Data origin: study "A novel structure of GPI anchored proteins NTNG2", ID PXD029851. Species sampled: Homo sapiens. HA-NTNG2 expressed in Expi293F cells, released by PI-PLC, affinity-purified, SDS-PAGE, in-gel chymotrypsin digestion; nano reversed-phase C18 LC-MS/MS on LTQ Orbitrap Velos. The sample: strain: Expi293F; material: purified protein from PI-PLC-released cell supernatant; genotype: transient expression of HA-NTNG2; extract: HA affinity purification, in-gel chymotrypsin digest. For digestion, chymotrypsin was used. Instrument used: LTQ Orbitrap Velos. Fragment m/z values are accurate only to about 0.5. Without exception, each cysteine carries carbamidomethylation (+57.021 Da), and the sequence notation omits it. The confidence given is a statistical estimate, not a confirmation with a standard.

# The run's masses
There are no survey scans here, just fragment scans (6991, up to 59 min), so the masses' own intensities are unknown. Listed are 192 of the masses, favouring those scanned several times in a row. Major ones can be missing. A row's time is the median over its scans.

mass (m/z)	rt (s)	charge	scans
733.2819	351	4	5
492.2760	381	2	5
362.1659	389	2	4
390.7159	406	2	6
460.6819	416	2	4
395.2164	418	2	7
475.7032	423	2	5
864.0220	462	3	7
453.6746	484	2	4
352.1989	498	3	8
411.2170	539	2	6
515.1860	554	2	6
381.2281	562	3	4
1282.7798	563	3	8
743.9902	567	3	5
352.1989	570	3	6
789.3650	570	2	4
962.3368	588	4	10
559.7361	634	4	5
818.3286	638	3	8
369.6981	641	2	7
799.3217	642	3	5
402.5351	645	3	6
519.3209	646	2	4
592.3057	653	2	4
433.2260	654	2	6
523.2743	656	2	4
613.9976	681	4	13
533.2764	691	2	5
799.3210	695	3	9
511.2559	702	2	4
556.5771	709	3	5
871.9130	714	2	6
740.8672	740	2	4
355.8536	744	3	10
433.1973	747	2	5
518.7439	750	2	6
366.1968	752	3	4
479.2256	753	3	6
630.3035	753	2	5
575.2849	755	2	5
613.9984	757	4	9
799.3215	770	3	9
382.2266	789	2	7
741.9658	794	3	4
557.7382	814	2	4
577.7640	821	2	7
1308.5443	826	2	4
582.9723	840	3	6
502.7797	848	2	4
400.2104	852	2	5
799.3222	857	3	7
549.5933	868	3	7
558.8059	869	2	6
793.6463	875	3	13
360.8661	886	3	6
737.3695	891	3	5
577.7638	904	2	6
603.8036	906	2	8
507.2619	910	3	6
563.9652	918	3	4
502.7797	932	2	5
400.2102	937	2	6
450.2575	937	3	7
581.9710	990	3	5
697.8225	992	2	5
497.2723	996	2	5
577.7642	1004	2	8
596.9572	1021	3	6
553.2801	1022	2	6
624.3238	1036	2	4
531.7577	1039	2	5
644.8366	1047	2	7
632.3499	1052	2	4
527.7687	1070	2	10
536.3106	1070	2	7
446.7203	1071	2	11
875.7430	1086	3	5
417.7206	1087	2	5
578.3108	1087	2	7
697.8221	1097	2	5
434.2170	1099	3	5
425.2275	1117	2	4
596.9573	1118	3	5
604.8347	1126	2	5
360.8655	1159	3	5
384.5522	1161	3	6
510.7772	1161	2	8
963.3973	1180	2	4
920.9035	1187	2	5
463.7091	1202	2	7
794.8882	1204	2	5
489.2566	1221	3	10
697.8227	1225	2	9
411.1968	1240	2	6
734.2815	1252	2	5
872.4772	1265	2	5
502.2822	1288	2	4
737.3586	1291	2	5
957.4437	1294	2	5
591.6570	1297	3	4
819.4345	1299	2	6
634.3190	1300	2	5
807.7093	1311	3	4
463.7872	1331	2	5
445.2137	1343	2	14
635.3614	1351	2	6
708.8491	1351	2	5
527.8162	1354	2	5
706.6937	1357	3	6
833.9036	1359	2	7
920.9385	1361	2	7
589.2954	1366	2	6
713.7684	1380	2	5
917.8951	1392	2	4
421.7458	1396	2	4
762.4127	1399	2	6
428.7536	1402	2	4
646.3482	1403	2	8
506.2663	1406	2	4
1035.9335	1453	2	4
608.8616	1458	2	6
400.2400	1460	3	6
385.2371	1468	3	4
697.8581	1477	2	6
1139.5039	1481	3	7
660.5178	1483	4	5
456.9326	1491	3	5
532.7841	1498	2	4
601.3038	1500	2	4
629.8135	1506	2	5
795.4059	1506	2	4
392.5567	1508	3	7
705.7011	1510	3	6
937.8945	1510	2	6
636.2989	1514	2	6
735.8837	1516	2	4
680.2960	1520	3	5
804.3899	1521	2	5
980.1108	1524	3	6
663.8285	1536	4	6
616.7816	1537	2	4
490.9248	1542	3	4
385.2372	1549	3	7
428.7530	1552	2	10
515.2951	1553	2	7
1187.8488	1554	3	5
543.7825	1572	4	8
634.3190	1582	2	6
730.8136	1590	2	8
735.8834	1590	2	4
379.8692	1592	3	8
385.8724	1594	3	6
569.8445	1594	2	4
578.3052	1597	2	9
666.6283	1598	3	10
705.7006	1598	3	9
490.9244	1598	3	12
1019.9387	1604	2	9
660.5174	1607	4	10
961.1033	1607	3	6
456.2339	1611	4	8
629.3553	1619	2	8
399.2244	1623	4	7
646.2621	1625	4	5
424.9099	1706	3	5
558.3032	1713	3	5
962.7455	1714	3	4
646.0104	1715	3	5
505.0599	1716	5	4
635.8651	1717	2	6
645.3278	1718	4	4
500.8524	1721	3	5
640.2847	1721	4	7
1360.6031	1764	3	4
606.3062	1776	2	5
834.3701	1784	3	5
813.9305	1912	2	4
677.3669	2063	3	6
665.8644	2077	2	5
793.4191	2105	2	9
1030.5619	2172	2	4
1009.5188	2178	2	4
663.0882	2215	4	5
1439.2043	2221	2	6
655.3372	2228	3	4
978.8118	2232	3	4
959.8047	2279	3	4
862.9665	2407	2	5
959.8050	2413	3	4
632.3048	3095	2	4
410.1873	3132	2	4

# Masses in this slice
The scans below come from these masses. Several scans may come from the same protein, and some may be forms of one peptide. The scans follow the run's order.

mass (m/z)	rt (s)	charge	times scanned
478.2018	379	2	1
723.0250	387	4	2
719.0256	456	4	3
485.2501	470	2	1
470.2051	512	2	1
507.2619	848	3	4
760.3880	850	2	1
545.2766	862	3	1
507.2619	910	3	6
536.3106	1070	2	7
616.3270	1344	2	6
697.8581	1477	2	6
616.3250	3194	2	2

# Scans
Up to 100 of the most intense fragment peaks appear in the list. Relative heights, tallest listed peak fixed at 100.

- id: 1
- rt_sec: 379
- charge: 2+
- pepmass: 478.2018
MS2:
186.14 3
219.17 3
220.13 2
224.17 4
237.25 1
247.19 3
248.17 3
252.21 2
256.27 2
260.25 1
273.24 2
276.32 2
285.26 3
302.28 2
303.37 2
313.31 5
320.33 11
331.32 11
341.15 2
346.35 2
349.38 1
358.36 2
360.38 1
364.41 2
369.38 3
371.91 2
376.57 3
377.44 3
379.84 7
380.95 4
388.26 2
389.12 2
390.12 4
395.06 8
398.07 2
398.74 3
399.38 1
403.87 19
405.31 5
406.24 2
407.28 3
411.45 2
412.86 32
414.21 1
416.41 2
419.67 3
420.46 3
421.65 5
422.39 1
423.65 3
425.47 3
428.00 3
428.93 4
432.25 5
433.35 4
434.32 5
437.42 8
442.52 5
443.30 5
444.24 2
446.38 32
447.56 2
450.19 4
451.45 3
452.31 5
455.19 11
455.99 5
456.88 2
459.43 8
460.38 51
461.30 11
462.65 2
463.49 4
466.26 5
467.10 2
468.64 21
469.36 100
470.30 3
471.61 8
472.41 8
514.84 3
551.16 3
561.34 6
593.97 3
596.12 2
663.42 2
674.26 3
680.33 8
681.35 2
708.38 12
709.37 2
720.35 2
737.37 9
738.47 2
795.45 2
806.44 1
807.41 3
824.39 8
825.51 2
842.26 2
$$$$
Leading candidate: CSM(+15.99)REGSL
Conf.: confident
From: Netrin-G2 (NTNG2, Q96CW9)
Labelled peaks: y_2 219.17; b_3 395.06; b_7-H2O++ 403.87; y_4 405.31; y_4 isotope 406.24; b_7++ 412.86; parent-H2O++ 469.36; b_4 551.16; y_5 561.34; b_5 680.33; b_5 isotope 681.35; y_6 708.38; b_6-NH3 720.35; b_6 737.37; b_6 isotope 738.47; y_7 795.45; b_7-NH3 807.41; b_7 824.39; b_7 isotope 825.51

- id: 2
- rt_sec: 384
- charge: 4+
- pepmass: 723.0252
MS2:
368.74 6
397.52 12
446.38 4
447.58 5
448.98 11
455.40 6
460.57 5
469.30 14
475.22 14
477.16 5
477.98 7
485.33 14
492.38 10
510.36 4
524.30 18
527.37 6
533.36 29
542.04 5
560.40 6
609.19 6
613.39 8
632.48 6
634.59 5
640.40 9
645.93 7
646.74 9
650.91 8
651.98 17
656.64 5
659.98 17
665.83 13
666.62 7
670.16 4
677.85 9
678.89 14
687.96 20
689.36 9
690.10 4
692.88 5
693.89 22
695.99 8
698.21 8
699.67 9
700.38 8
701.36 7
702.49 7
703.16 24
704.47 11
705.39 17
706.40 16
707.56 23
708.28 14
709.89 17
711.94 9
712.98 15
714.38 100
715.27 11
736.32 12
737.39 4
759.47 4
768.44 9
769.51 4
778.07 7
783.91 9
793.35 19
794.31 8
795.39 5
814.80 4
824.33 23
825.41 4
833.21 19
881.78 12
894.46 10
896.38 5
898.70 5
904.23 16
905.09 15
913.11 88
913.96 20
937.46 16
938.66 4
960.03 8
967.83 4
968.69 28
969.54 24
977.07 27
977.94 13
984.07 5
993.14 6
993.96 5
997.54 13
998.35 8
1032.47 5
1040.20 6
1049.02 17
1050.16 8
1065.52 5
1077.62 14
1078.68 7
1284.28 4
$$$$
Leading candidate: CSM(+15.99)REGSLQCECEHNTTGPDCGKC
Conf.: confident
From: Netrin-G2 (NTNG2, Q96CW9)
Labelled peaks: b_8++ 469.30; y_4 524.30; b_9++ or b_4-H2O 533.36; b_10++ 613.39; b_11++ 677.85; y_6 736.32; y_13++ 768.44; y_7 793.35; y_7 isotope 794.31; b_7 824.33; b_7 isotope 825.41; y_14++ 833.21; y_8 894.46; y_15++ 913.11; b_8 937.46; b_8 isotope 938.66; y_16++ 977.07; b_17++ 1049.02; b_9 1065.52; b_18++ 1077.62

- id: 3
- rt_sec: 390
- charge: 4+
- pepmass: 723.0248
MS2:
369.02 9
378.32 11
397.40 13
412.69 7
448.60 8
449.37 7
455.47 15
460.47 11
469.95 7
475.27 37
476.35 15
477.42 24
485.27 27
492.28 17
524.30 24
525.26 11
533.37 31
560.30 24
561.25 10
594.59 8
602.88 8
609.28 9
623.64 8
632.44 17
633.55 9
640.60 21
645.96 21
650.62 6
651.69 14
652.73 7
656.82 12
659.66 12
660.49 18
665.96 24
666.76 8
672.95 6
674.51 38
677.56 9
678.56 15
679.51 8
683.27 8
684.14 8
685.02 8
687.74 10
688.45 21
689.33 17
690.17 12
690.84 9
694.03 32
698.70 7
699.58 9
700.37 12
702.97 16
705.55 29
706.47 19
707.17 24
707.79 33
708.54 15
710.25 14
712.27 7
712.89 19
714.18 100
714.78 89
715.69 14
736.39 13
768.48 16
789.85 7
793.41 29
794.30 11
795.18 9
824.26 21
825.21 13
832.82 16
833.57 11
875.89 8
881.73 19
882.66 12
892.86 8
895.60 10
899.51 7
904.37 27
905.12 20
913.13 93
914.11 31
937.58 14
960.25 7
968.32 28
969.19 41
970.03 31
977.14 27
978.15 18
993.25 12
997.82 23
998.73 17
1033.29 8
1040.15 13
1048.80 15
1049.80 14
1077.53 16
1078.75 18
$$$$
Same precursor as scan 2 and at about the same time. Shared peaks include scan 2's b_7, y_4, y_6, y_7, y_13++, y_14++, y_15++ and y_16++.
Leading candidate: CSM(+15.99)REGSLQCECEHNTTGPDCGKC
Conf.: confident
From: Netrin-G2 (NTNG2, Q96CW9)
Labelled peaks: b_7++ 412.69; y_4 524.30; b_9++ 533.37; y_12++ 688.45; y_6 736.39; y_13++ 768.48; y_7 793.41; y_7 isotope 794.30; b_7 824.26; b_7 isotope 825.21; y_14++ 832.82; y_15++ 913.13; y_16++ 977.14; y_17++ 1033.29

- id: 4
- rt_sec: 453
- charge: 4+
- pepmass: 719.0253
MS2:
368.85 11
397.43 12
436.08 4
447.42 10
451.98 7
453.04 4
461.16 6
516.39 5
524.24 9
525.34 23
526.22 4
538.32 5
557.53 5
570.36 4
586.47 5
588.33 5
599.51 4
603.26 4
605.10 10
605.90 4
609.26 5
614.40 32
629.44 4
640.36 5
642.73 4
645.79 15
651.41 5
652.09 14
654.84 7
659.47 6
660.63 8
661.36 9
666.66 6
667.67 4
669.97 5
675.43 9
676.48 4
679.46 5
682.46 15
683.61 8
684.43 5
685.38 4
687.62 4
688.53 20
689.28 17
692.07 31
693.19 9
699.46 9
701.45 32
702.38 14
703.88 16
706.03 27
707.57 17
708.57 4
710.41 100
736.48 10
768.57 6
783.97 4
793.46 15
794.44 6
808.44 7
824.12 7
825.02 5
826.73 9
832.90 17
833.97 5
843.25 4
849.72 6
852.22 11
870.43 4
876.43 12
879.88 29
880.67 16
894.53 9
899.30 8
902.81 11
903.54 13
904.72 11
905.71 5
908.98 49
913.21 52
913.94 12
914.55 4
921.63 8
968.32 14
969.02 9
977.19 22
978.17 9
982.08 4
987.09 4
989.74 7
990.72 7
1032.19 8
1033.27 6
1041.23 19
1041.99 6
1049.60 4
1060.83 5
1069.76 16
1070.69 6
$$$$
Against scan 3, this peptide measures about 16.00 Da lighter. Recurring here: that scan's y_4, y_7, y_12++, y_14++ and y_15++. Moved by the same mass, divided by the ion's charge: that scan's b_7 to 808.44, b_9++ to 525.34.
Leading candidate: CSMREGSLQCECEHNTTGPDCGKC
Conf.: confident
From: Netrin-G2 (NTNG2, Q96CW9)
Labelled peaks: y_6++ 368.85; y_4 524.24; b_9++ 525.34; y_12++ 688.53; y_7 793.46; y_7 isotope 794.44; b_7 808.44; y_14++ 832.90; y_8-H2O or y_22+++ 876.43; y_8 894.53; y_15++ 913.21; b_17++ 1041.23; b_18++ 1069.76

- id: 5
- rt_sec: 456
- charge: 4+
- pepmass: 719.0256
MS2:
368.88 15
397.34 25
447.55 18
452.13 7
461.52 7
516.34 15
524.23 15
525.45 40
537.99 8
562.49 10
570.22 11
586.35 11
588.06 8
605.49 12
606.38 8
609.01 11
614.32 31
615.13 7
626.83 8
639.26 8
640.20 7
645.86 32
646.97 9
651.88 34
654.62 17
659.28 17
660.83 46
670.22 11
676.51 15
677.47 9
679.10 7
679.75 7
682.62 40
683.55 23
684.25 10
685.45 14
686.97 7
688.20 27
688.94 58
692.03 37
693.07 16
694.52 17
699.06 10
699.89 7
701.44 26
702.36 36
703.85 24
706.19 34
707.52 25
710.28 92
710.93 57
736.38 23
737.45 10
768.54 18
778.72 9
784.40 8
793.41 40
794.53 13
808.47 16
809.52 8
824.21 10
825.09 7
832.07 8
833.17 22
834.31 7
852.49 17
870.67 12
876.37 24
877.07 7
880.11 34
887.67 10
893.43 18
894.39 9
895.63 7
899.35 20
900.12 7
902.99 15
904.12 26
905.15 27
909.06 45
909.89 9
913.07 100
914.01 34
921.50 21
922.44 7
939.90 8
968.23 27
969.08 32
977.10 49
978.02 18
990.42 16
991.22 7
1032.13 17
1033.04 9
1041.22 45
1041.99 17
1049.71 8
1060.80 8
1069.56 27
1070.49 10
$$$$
The same precursor as scan 4 and at about the same time. Shared peaks include scan 4's b_9++, b_17++, b_18++, y_4, y_7, y_12++ and y_15++.
Leading candidate: CSMREGSLQCECEHNTTGPDCGKC
Conf.: confident
From: Netrin-G2 (NTNG2, Q96CW9)
Labelled peaks: y_4 524.23; b_9++ 525.45; b_10++ 605.49; y_5 639.26; y_16+++ 651.88; b_16+++ 660.83; y_12++ 688.20; y_6 736.38; y_6 isotope 737.45; y_13++ 768.54; y_7 793.41; y_7 isotope 794.53; y_8-H2O or y_22+++ 876.37; y_15++ 913.07; b_8 921.50; b_8 isotope 922.44; b_15++ 939.90; y_16++ 977.10; b_16++ 990.42; b_17++ 1041.22; b_18++ 1069.56

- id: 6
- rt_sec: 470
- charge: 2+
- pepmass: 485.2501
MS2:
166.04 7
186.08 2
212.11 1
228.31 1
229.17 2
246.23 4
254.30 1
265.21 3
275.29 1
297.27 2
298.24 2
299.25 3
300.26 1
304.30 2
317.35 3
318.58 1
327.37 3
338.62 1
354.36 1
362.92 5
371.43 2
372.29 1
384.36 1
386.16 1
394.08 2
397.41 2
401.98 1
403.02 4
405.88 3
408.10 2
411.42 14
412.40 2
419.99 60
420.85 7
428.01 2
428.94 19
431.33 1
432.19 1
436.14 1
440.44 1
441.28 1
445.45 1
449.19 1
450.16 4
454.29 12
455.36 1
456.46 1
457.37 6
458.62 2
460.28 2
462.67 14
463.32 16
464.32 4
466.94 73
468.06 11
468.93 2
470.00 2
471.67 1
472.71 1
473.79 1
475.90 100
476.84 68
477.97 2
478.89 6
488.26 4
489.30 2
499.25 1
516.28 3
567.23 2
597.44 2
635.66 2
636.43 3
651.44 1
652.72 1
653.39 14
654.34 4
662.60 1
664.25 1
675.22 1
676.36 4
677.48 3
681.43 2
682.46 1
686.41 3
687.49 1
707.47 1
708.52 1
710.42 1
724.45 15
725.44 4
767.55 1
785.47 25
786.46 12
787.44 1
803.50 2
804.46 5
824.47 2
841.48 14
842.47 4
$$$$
Leading candidate: KCNLHANL
Conf.: confident
From: Netrin-G2 (NTNG2, Q96CW9)
Labelled peaks: y_2 246.23; y_3-H2O 299.25; y_3 317.35; b_7++ 419.99; y_4 454.29; y_4 isotope 455.36; parent-H2O++ 475.90; b_4 516.28; b_5-NH3 636.43; b_5 653.39; b_5 isotope 654.34; y_6 681.43; y_6 isotope 682.46; b_6 724.45; b_6 isotope 725.44; y_7-NH3 824.47; y_7 841.48; y_7 isotope 842.47

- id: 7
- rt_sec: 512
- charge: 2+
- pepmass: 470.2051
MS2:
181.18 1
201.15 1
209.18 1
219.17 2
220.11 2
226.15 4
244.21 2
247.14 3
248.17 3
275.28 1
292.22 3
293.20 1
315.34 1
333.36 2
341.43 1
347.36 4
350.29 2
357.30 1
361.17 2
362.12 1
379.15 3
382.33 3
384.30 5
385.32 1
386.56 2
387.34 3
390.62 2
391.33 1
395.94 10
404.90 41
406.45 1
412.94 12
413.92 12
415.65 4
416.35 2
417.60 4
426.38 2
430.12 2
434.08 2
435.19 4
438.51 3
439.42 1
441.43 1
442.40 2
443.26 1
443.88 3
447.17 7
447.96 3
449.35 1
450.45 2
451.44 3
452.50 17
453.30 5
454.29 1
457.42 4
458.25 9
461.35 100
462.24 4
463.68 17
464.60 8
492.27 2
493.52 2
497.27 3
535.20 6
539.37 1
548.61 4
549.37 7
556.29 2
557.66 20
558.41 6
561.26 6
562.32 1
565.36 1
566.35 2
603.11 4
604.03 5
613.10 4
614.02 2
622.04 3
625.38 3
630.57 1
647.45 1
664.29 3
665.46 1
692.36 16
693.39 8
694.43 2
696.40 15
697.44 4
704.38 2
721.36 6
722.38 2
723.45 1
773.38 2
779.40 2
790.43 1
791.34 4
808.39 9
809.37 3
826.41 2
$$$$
Against scan 1, the neutral mass is about 15.99 Da lighter. Recurring here: scan 1's y_2 and y_5. Shifted by that mass: that scan's b_3 to 379.15, b_4 to 535.20, b_5 to 664.29, b_6 to 721.36, b_7 to 808.39.
Leading candidate: CSMREGSL
Conf.: confident
From: Netrin-G2 (NTNG2, Q96CW9)
Labelled peaks: y_2 219.17; b_3 379.15; b_7++ or y_4 404.90; parent-H2O++ 461.35; b_4 535.20; y_5 561.26; y_5 isotope 562.32; b_5 664.29; b_5 isotope 665.46; y_6 692.36; y_6 isotope 693.39; b_6 721.36; b_6 isotope 722.38; y_7 779.40; b_7-NH3 791.34; b_7 808.39; b_7 isotope 809.37

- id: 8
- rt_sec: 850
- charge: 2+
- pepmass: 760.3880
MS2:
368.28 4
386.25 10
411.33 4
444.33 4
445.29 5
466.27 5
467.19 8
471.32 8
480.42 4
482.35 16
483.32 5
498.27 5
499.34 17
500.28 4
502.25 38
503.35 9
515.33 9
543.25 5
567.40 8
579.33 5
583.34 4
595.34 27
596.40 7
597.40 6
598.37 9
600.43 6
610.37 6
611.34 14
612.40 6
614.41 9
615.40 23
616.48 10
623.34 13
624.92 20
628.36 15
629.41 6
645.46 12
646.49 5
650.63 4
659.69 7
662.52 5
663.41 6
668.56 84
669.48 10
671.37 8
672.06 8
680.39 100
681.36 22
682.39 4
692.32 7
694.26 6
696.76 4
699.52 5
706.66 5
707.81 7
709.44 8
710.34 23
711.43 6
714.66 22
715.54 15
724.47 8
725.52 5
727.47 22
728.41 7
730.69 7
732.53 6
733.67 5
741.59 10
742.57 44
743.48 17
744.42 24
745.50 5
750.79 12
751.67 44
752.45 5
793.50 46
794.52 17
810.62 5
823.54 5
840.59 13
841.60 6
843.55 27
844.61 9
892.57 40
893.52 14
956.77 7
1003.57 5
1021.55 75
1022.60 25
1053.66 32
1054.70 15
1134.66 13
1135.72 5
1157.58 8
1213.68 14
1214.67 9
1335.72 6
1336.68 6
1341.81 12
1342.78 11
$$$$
Leading candidate: AISNIEVIGRCKC
Conf.: confident
From: Netrin-G2 (NTNG2, Q96CW9)
Labelled peaks: b_4-H2O 368.28; b_4 386.25; y_3 467.19; a_5 471.32; b_5-NH3 482.35; b_5-NH3 isotope 483.32; b_5 499.34; b_5 isotope 500.28; a_6 600.43; b_6-H2O 610.37; b_6-NH3 611.34; b_6-NH3 isotope 612.40; y_4 623.34; y_10++ 624.92; b_6 628.36; b_6 isotope 629.41; y_5-NH3 663.41; y_11++ 668.56; y_5 680.39; y_5 isotope 681.36; b_7-H2O 709.44; b_7-NH3 710.34; b_7-NH3 isotope 711.43; b_7 727.47; b_7 isotope 728.41; parent-H2O++ 751.67; y_6 793.50; y_6 isotope 794.52; b_8-NH3 823.54; b_8 840.59; b_8 isotope 841.60; y_7 892.57; y_7 isotope 893.52; y_8-H2O 1003.57; y_8 1021.55; y_8 isotope 1022.60; b_10 1053.66; b_10 isotope 1054.70; y_9 1134.66; y_9 isotope 1135.72; b_11 1213.68; b_11 isotope 1214.67; y_11 1335.72; y_11 isotope 1336.68; b_12 1341.81; b_12 isotope 1342.78

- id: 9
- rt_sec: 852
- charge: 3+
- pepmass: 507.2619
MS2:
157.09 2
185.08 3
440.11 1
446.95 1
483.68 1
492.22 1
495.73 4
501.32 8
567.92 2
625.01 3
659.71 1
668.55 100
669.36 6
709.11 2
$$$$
Leading candidate: AISNIEVIGRCKC
Conf.: probable
From: Netrin-G2 (NTNG2, Q96CW9)
Labelled peaks: b_2 185.08; parent-H2O+++ 501.32; y_9++ 567.92; y_10++ 625.01; y_11++ 668.55

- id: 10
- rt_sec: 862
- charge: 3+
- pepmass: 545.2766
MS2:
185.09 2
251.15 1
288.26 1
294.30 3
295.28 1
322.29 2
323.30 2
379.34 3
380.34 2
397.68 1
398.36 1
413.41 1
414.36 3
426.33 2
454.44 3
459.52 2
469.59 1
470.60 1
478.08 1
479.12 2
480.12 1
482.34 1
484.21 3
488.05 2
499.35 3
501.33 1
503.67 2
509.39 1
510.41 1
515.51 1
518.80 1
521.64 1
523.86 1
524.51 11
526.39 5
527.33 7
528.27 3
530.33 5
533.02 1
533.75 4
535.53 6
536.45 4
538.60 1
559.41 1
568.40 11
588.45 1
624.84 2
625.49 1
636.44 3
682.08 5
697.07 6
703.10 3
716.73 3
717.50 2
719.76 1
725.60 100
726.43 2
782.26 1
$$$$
Relative to scan 9, this peptide measures about 114.04 Da heavier. Recurring here: scan 9's b_2. Moved by the same mass, divided by the ion's charge: scan 9's y_9++ to 624.84 (y_10++ here), y_10++ to 682.08 (y_11++ here), y_11++ to 725.60 (y_12++ here).
Leading candidate: AISNIEVIGRCKCN
Conf.: confident
From: Netrin-G2 (NTNG2, Q96CW9)
Labelled peaks: b_2 185.09; y_7++ 454.44; b_5 499.35; b_10++ 527.33; y_9++ 568.40; y_10++ 624.84; y_11++ 682.08; y_12++ 725.60

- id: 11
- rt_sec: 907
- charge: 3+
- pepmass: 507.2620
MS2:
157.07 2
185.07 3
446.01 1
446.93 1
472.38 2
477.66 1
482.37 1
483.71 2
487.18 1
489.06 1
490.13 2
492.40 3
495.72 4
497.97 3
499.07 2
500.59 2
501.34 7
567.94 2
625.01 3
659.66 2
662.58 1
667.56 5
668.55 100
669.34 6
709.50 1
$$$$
The same precursor as scan 9. Recurring here: that scan's b_2, y_9++, y_10++ and y_11++.
Leading candidate: AISNIEVIGRCKC
Conf.: probable
From: Netrin-G2 (NTNG2, Q96CW9)
Labelled peaks: a_2 157.07; b_2 185.07; y_12+++ 483.71; parent-H2O+++ 501.34; y_9++ 567.94; y_10++ 625.01; y_11++ 668.55

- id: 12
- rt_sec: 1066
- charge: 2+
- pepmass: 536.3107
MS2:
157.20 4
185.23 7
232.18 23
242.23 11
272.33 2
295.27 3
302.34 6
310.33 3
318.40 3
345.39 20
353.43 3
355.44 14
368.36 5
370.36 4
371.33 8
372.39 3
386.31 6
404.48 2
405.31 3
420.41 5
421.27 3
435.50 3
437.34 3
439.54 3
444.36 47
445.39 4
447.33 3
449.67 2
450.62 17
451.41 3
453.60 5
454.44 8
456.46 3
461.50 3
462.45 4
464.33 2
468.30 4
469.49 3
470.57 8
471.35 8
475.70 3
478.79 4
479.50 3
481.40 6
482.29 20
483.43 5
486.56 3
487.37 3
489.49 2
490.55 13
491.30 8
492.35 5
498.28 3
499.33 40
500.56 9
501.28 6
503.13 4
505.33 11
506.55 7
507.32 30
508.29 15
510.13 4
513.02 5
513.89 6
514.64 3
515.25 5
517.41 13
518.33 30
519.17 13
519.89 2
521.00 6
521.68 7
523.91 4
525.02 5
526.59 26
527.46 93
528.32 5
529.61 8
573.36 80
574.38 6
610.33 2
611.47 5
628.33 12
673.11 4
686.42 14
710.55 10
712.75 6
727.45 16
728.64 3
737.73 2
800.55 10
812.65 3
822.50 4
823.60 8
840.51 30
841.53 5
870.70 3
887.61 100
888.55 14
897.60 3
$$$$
Against scan 8, the neutral mass is about 448.15 Da lighter. Shared peaks include that scan's b_4, b_5, b_6, b_7 and b_8. Moved by the same mass: scan 8's y_5 to 232.18 (y_2 here), y_6 to 345.39 (y_3 here), y_7 to 444.36 (y_4 here), y_8 to 573.36 (y_5 here), y_9 to 686.42 (y_6 here).
Leading candidate: AISNIEVIGR
Conf.: confident
From: Netrin-G2 (NTNG2, Q96CW9)
Labelled peaks: b_2 185.23; y_2 232.18; y_3 345.39; b_4 386.31; y_4 444.36; y_4 isotope 445.39; a_5 471.35; b_5-H2O 481.40; b_5-NH3 482.29; b_5-NH3 isotope 483.43; b_5 499.33; parent-H2O++ 527.46; y_5 573.36; y_5 isotope 574.38; b_6-H2O 610.33; b_6 628.33; y_6 686.42; b_7 727.45; b_7 isotope 728.64; y_7 800.55; b_8-H2O 822.50; b_8 840.51; b_8 isotope 841.53; y_8 887.61; y_8 isotope 888.55; b_9 897.60

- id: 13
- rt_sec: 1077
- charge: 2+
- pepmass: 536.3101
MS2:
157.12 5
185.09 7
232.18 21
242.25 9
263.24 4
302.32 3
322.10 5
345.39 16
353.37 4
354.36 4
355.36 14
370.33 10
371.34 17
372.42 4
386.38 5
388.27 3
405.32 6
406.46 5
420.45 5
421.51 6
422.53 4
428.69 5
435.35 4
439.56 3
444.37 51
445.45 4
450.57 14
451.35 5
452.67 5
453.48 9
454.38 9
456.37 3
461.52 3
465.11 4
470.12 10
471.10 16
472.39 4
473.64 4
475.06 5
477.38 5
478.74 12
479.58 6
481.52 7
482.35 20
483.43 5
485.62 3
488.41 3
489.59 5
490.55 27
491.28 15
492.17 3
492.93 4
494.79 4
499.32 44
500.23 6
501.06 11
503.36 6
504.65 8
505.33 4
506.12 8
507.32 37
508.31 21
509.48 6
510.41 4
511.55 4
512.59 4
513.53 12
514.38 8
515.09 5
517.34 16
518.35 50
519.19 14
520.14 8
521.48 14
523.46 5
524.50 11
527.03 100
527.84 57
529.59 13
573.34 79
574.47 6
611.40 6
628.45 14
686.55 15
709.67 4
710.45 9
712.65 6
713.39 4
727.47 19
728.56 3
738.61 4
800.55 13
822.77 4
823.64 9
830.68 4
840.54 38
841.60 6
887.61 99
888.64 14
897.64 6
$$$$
The same precursor as scan 12 and at about the same time. The peaks in common include that scan's b_9, y_2, y_3, y_4, y_5, y_6, y_7 and y_8.
Leading candidate: AISNIEVIGR
Conf.: confident
From: Netrin-G2 (NTNG2, Q96CW9)
Labelled peaks: y_2 232.18; y_3 345.39; b_4 386.38; y_4 444.37; y_4 isotope 445.45; b_5-NH3 482.35; b_5-NH3 isotope 483.43; b_5 499.32; b_5 isotope 500.23; y_9++ 501.06; parent-H2O++ 527.03; y_5 573.34; y_5 isotope 574.47; b_6-NH3 611.40; b_6 628.45; y_6 686.55; b_7-NH3 710.45; b_7 727.47; b_7 isotope 728.56; y_7 800.55; b_8 840.54; b_8 isotope 841.60; y_8 887.61; y_8 isotope 888.64; b_9 897.64

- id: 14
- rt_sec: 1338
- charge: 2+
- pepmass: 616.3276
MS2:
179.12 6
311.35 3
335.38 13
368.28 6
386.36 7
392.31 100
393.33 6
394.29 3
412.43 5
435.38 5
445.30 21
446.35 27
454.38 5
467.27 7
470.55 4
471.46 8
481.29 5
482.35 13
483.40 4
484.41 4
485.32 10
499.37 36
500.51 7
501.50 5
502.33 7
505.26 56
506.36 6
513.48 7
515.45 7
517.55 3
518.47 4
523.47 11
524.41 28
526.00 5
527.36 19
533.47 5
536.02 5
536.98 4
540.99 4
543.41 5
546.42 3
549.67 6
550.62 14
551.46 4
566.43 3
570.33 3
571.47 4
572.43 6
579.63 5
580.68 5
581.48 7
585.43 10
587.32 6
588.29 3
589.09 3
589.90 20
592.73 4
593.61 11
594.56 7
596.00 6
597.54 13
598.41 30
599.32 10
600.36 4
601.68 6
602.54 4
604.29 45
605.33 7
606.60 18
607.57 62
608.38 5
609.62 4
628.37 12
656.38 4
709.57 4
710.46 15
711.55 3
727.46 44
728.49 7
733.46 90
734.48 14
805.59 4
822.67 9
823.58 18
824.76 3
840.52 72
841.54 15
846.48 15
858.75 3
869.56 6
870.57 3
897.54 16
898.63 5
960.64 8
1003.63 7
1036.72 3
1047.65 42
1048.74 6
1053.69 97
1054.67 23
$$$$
Compared with scan 12, this peptide measures about 160.03 Da heavier. Recurring here: scan 12's b_4, b_5, b_6, b_7, b_8 and b_9. Moved by the same mass: that scan's y_2 to 392.31 (y_3 here), y_3 to 505.26 (y_4 here), y_4 to 604.29 (y_5 here), y_5 to 733.46 (y_6 here), y_6 to 846.48 (y_7 here).
Leading candidate: AISNIEVIGRC
Conf.: confident
From: Netrin-G2 (NTNG2, Q96CW9)
Labelled peaks: y_1 179.12; y_2 335.38; b_4-H2O 368.28; b_4 386.36; y_3 392.31; y_3 isotope 393.33; b_5-H2O 481.29; b_5-NH3 482.35; b_5-NH3 isotope 483.40; b_5 499.37; b_5 isotope 500.51; y_4 505.26; y_4 isotope 506.36; y_9++ 524.41; b_10++ 527.36; y_5-NH3 587.32; y_5-NH3 isotope 588.29; y_5 604.29; y_5 isotope 605.33; parent-H2O++ 607.57; b_6 628.37; b_7-NH3 710.46; b_7-NH3 isotope 711.55; b_7 727.46; b_7 isotope 728.49; y_6 733.46; y_6 isotope 734.48; b_8-NH3 823.58; b_8-NH3 isotope 824.76; b_8 840.52; b_8 isotope 841.54; y_7 846.48; a_9 869.56; b_9 897.54; b_9 isotope 898.63; y_8 960.64; b_10-NH3 1036.72; y_9 1047.65; y_9 isotope 1048.74; b_10 1053.69; b_10 isotope 1054.67

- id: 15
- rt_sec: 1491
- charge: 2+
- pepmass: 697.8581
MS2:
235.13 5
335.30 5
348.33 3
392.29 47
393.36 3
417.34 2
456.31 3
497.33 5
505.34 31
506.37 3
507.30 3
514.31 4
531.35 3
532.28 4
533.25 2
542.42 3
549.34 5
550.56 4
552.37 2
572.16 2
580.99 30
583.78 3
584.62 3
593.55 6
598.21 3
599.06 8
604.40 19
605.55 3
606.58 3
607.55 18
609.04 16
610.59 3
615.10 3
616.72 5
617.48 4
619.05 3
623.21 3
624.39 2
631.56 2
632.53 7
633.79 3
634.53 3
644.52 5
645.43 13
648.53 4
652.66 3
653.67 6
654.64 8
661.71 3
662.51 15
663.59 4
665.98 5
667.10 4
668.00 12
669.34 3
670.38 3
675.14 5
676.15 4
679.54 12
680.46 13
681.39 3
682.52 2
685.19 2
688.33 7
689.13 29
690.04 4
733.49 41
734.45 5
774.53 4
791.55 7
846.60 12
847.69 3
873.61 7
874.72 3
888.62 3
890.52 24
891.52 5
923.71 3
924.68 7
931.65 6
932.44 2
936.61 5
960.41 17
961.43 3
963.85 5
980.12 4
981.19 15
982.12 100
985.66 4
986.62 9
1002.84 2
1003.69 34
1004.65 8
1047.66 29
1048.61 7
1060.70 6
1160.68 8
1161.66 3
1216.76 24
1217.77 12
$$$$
Against scan 14, this peptide measures about 163.06 Da heavier. The peaks in common include scan 14's y_2, y_3, y_4, y_5, y_6, y_7 and y_9. Shifted by that mass: scan 14's b_4 to 549.34 (b_5 here), b_5 to 662.51 (b_6 here), b_6 to 791.55 (b_7 here), b_7 to 890.52 (b_8 here), b_8 to 1003.69 (b_9 here).
Leading candidate: YAISNIEVIGRC
Conf.: confident
From: Netrin-G2 (NTNG2, Q96CW9)
Labelled peaks: b_2 235.13; y_2 335.30; b_3 348.33; y_3 392.29; y_3 isotope 393.36; b_4-H2O 417.34; y_4 505.34; y_4 isotope 506.37; b_5-H2O 531.35; b_5-NH3 532.28; b_5 549.34; y_10++ 580.99; y_5 604.40; y_5 isotope 605.55; y_11-H2O++ 607.55; b_11++ 609.04; b_6-H2O 644.52; b_6-NH3 645.43; b_6 662.51; b_6 isotope 663.59; parent-H2O++ 689.13; y_6 733.49; y_6 isotope 734.45; b_7-NH3 774.53; b_7 791.55; y_7 846.60; y_7 isotope 847.69; b_8-NH3 873.61; b_8-NH3 isotope 874.72; b_8 890.52; b_8 isotope 891.52; b_9-H2O 985.66; b_9-NH3 986.62; b_9 1003.69; b_9 isotope 1004.65; y_9 1047.66; y_9 isotope 1048.61; b_10 1060.70; y_10 1160.68; y_10 isotope 1161.66; b_11 1216.76; b_11 isotope 1217.77

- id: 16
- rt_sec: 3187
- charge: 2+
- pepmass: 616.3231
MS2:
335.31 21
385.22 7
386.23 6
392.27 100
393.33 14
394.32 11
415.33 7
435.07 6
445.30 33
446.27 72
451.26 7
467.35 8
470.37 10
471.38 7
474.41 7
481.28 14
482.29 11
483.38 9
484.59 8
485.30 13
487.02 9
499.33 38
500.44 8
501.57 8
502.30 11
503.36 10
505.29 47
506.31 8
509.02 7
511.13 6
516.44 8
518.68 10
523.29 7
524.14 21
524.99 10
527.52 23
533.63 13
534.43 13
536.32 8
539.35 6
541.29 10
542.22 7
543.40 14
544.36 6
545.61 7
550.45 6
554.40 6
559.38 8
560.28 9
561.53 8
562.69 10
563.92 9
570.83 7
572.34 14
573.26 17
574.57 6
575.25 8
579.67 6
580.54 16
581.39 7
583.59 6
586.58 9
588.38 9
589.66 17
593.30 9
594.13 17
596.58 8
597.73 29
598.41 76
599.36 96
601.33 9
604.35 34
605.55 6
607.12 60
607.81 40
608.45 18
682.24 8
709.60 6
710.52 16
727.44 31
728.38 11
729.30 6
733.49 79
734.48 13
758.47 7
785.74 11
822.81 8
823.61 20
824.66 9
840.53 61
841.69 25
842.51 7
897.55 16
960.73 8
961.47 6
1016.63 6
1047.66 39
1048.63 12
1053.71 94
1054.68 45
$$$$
The same precursor as scan 14, but 31 min later. Shared peaks include scan 14's b_9, b_10, y_2, y_3, y_4, y_5, y_6 and y_9.
Leading candidate: AISNIEVIGRC
Conf.: probable
From: Netrin-G2 (NTNG2, Q96CW9)
Labelled peaks: y_2 335.31; b_4 386.23; y_3 392.27; y_3 isotope 393.33; b_5 499.33; b_5 isotope 500.44; y_4 505.29; y_4 isotope 506.31; y_5 604.35; parent-H2O++ 607.12; b_7 727.44; b_7 isotope 728.38; y_6 733.49; y_6 isotope 734.48; b_8 840.53; b_8 isotope 841.69; b_9 897.55; y_9 1047.66; y_9 isotope 1048.63; b_10 1053.71; b_10 isotope 1054.68

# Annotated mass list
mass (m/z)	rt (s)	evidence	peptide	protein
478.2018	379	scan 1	CSM(+15.99)REGSL	NTNG2
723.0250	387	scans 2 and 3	CSM(+15.99)REGSLQCECEHNTTGPDCGKC	NTNG2
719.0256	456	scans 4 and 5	CSMREGSLQCECEHNTTGPDCGKC	NTNG2
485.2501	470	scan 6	KCNLHANL	NTNG2
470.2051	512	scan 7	CSMREGSL	NTNG2
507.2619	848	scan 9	AISNIEVIGRCKC	NTNG2
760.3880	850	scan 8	AISNIEVIGRCKC	NTNG2
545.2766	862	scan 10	AISNIEVIGRCKCN	NTNG2
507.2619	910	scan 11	AISNIEVIGRCKC	NTNG2
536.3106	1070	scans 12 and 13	AISNIEVIGR	NTNG2
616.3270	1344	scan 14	AISNIEVIGRC	NTNG2
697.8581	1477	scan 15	YAISNIEVIGRC	NTNG2
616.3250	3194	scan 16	AISNIEVIGRC	NTNG2

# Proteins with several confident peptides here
- Scans 1, 2, 3, 4, 5, 6, 7, 8, 9, 10, 11, 12, 13, 14, 15 and 16: 8 peptides of Netrin-G2 (NTNG2, Q96CW9). These scans cover residues 276-319 of its 530 residues.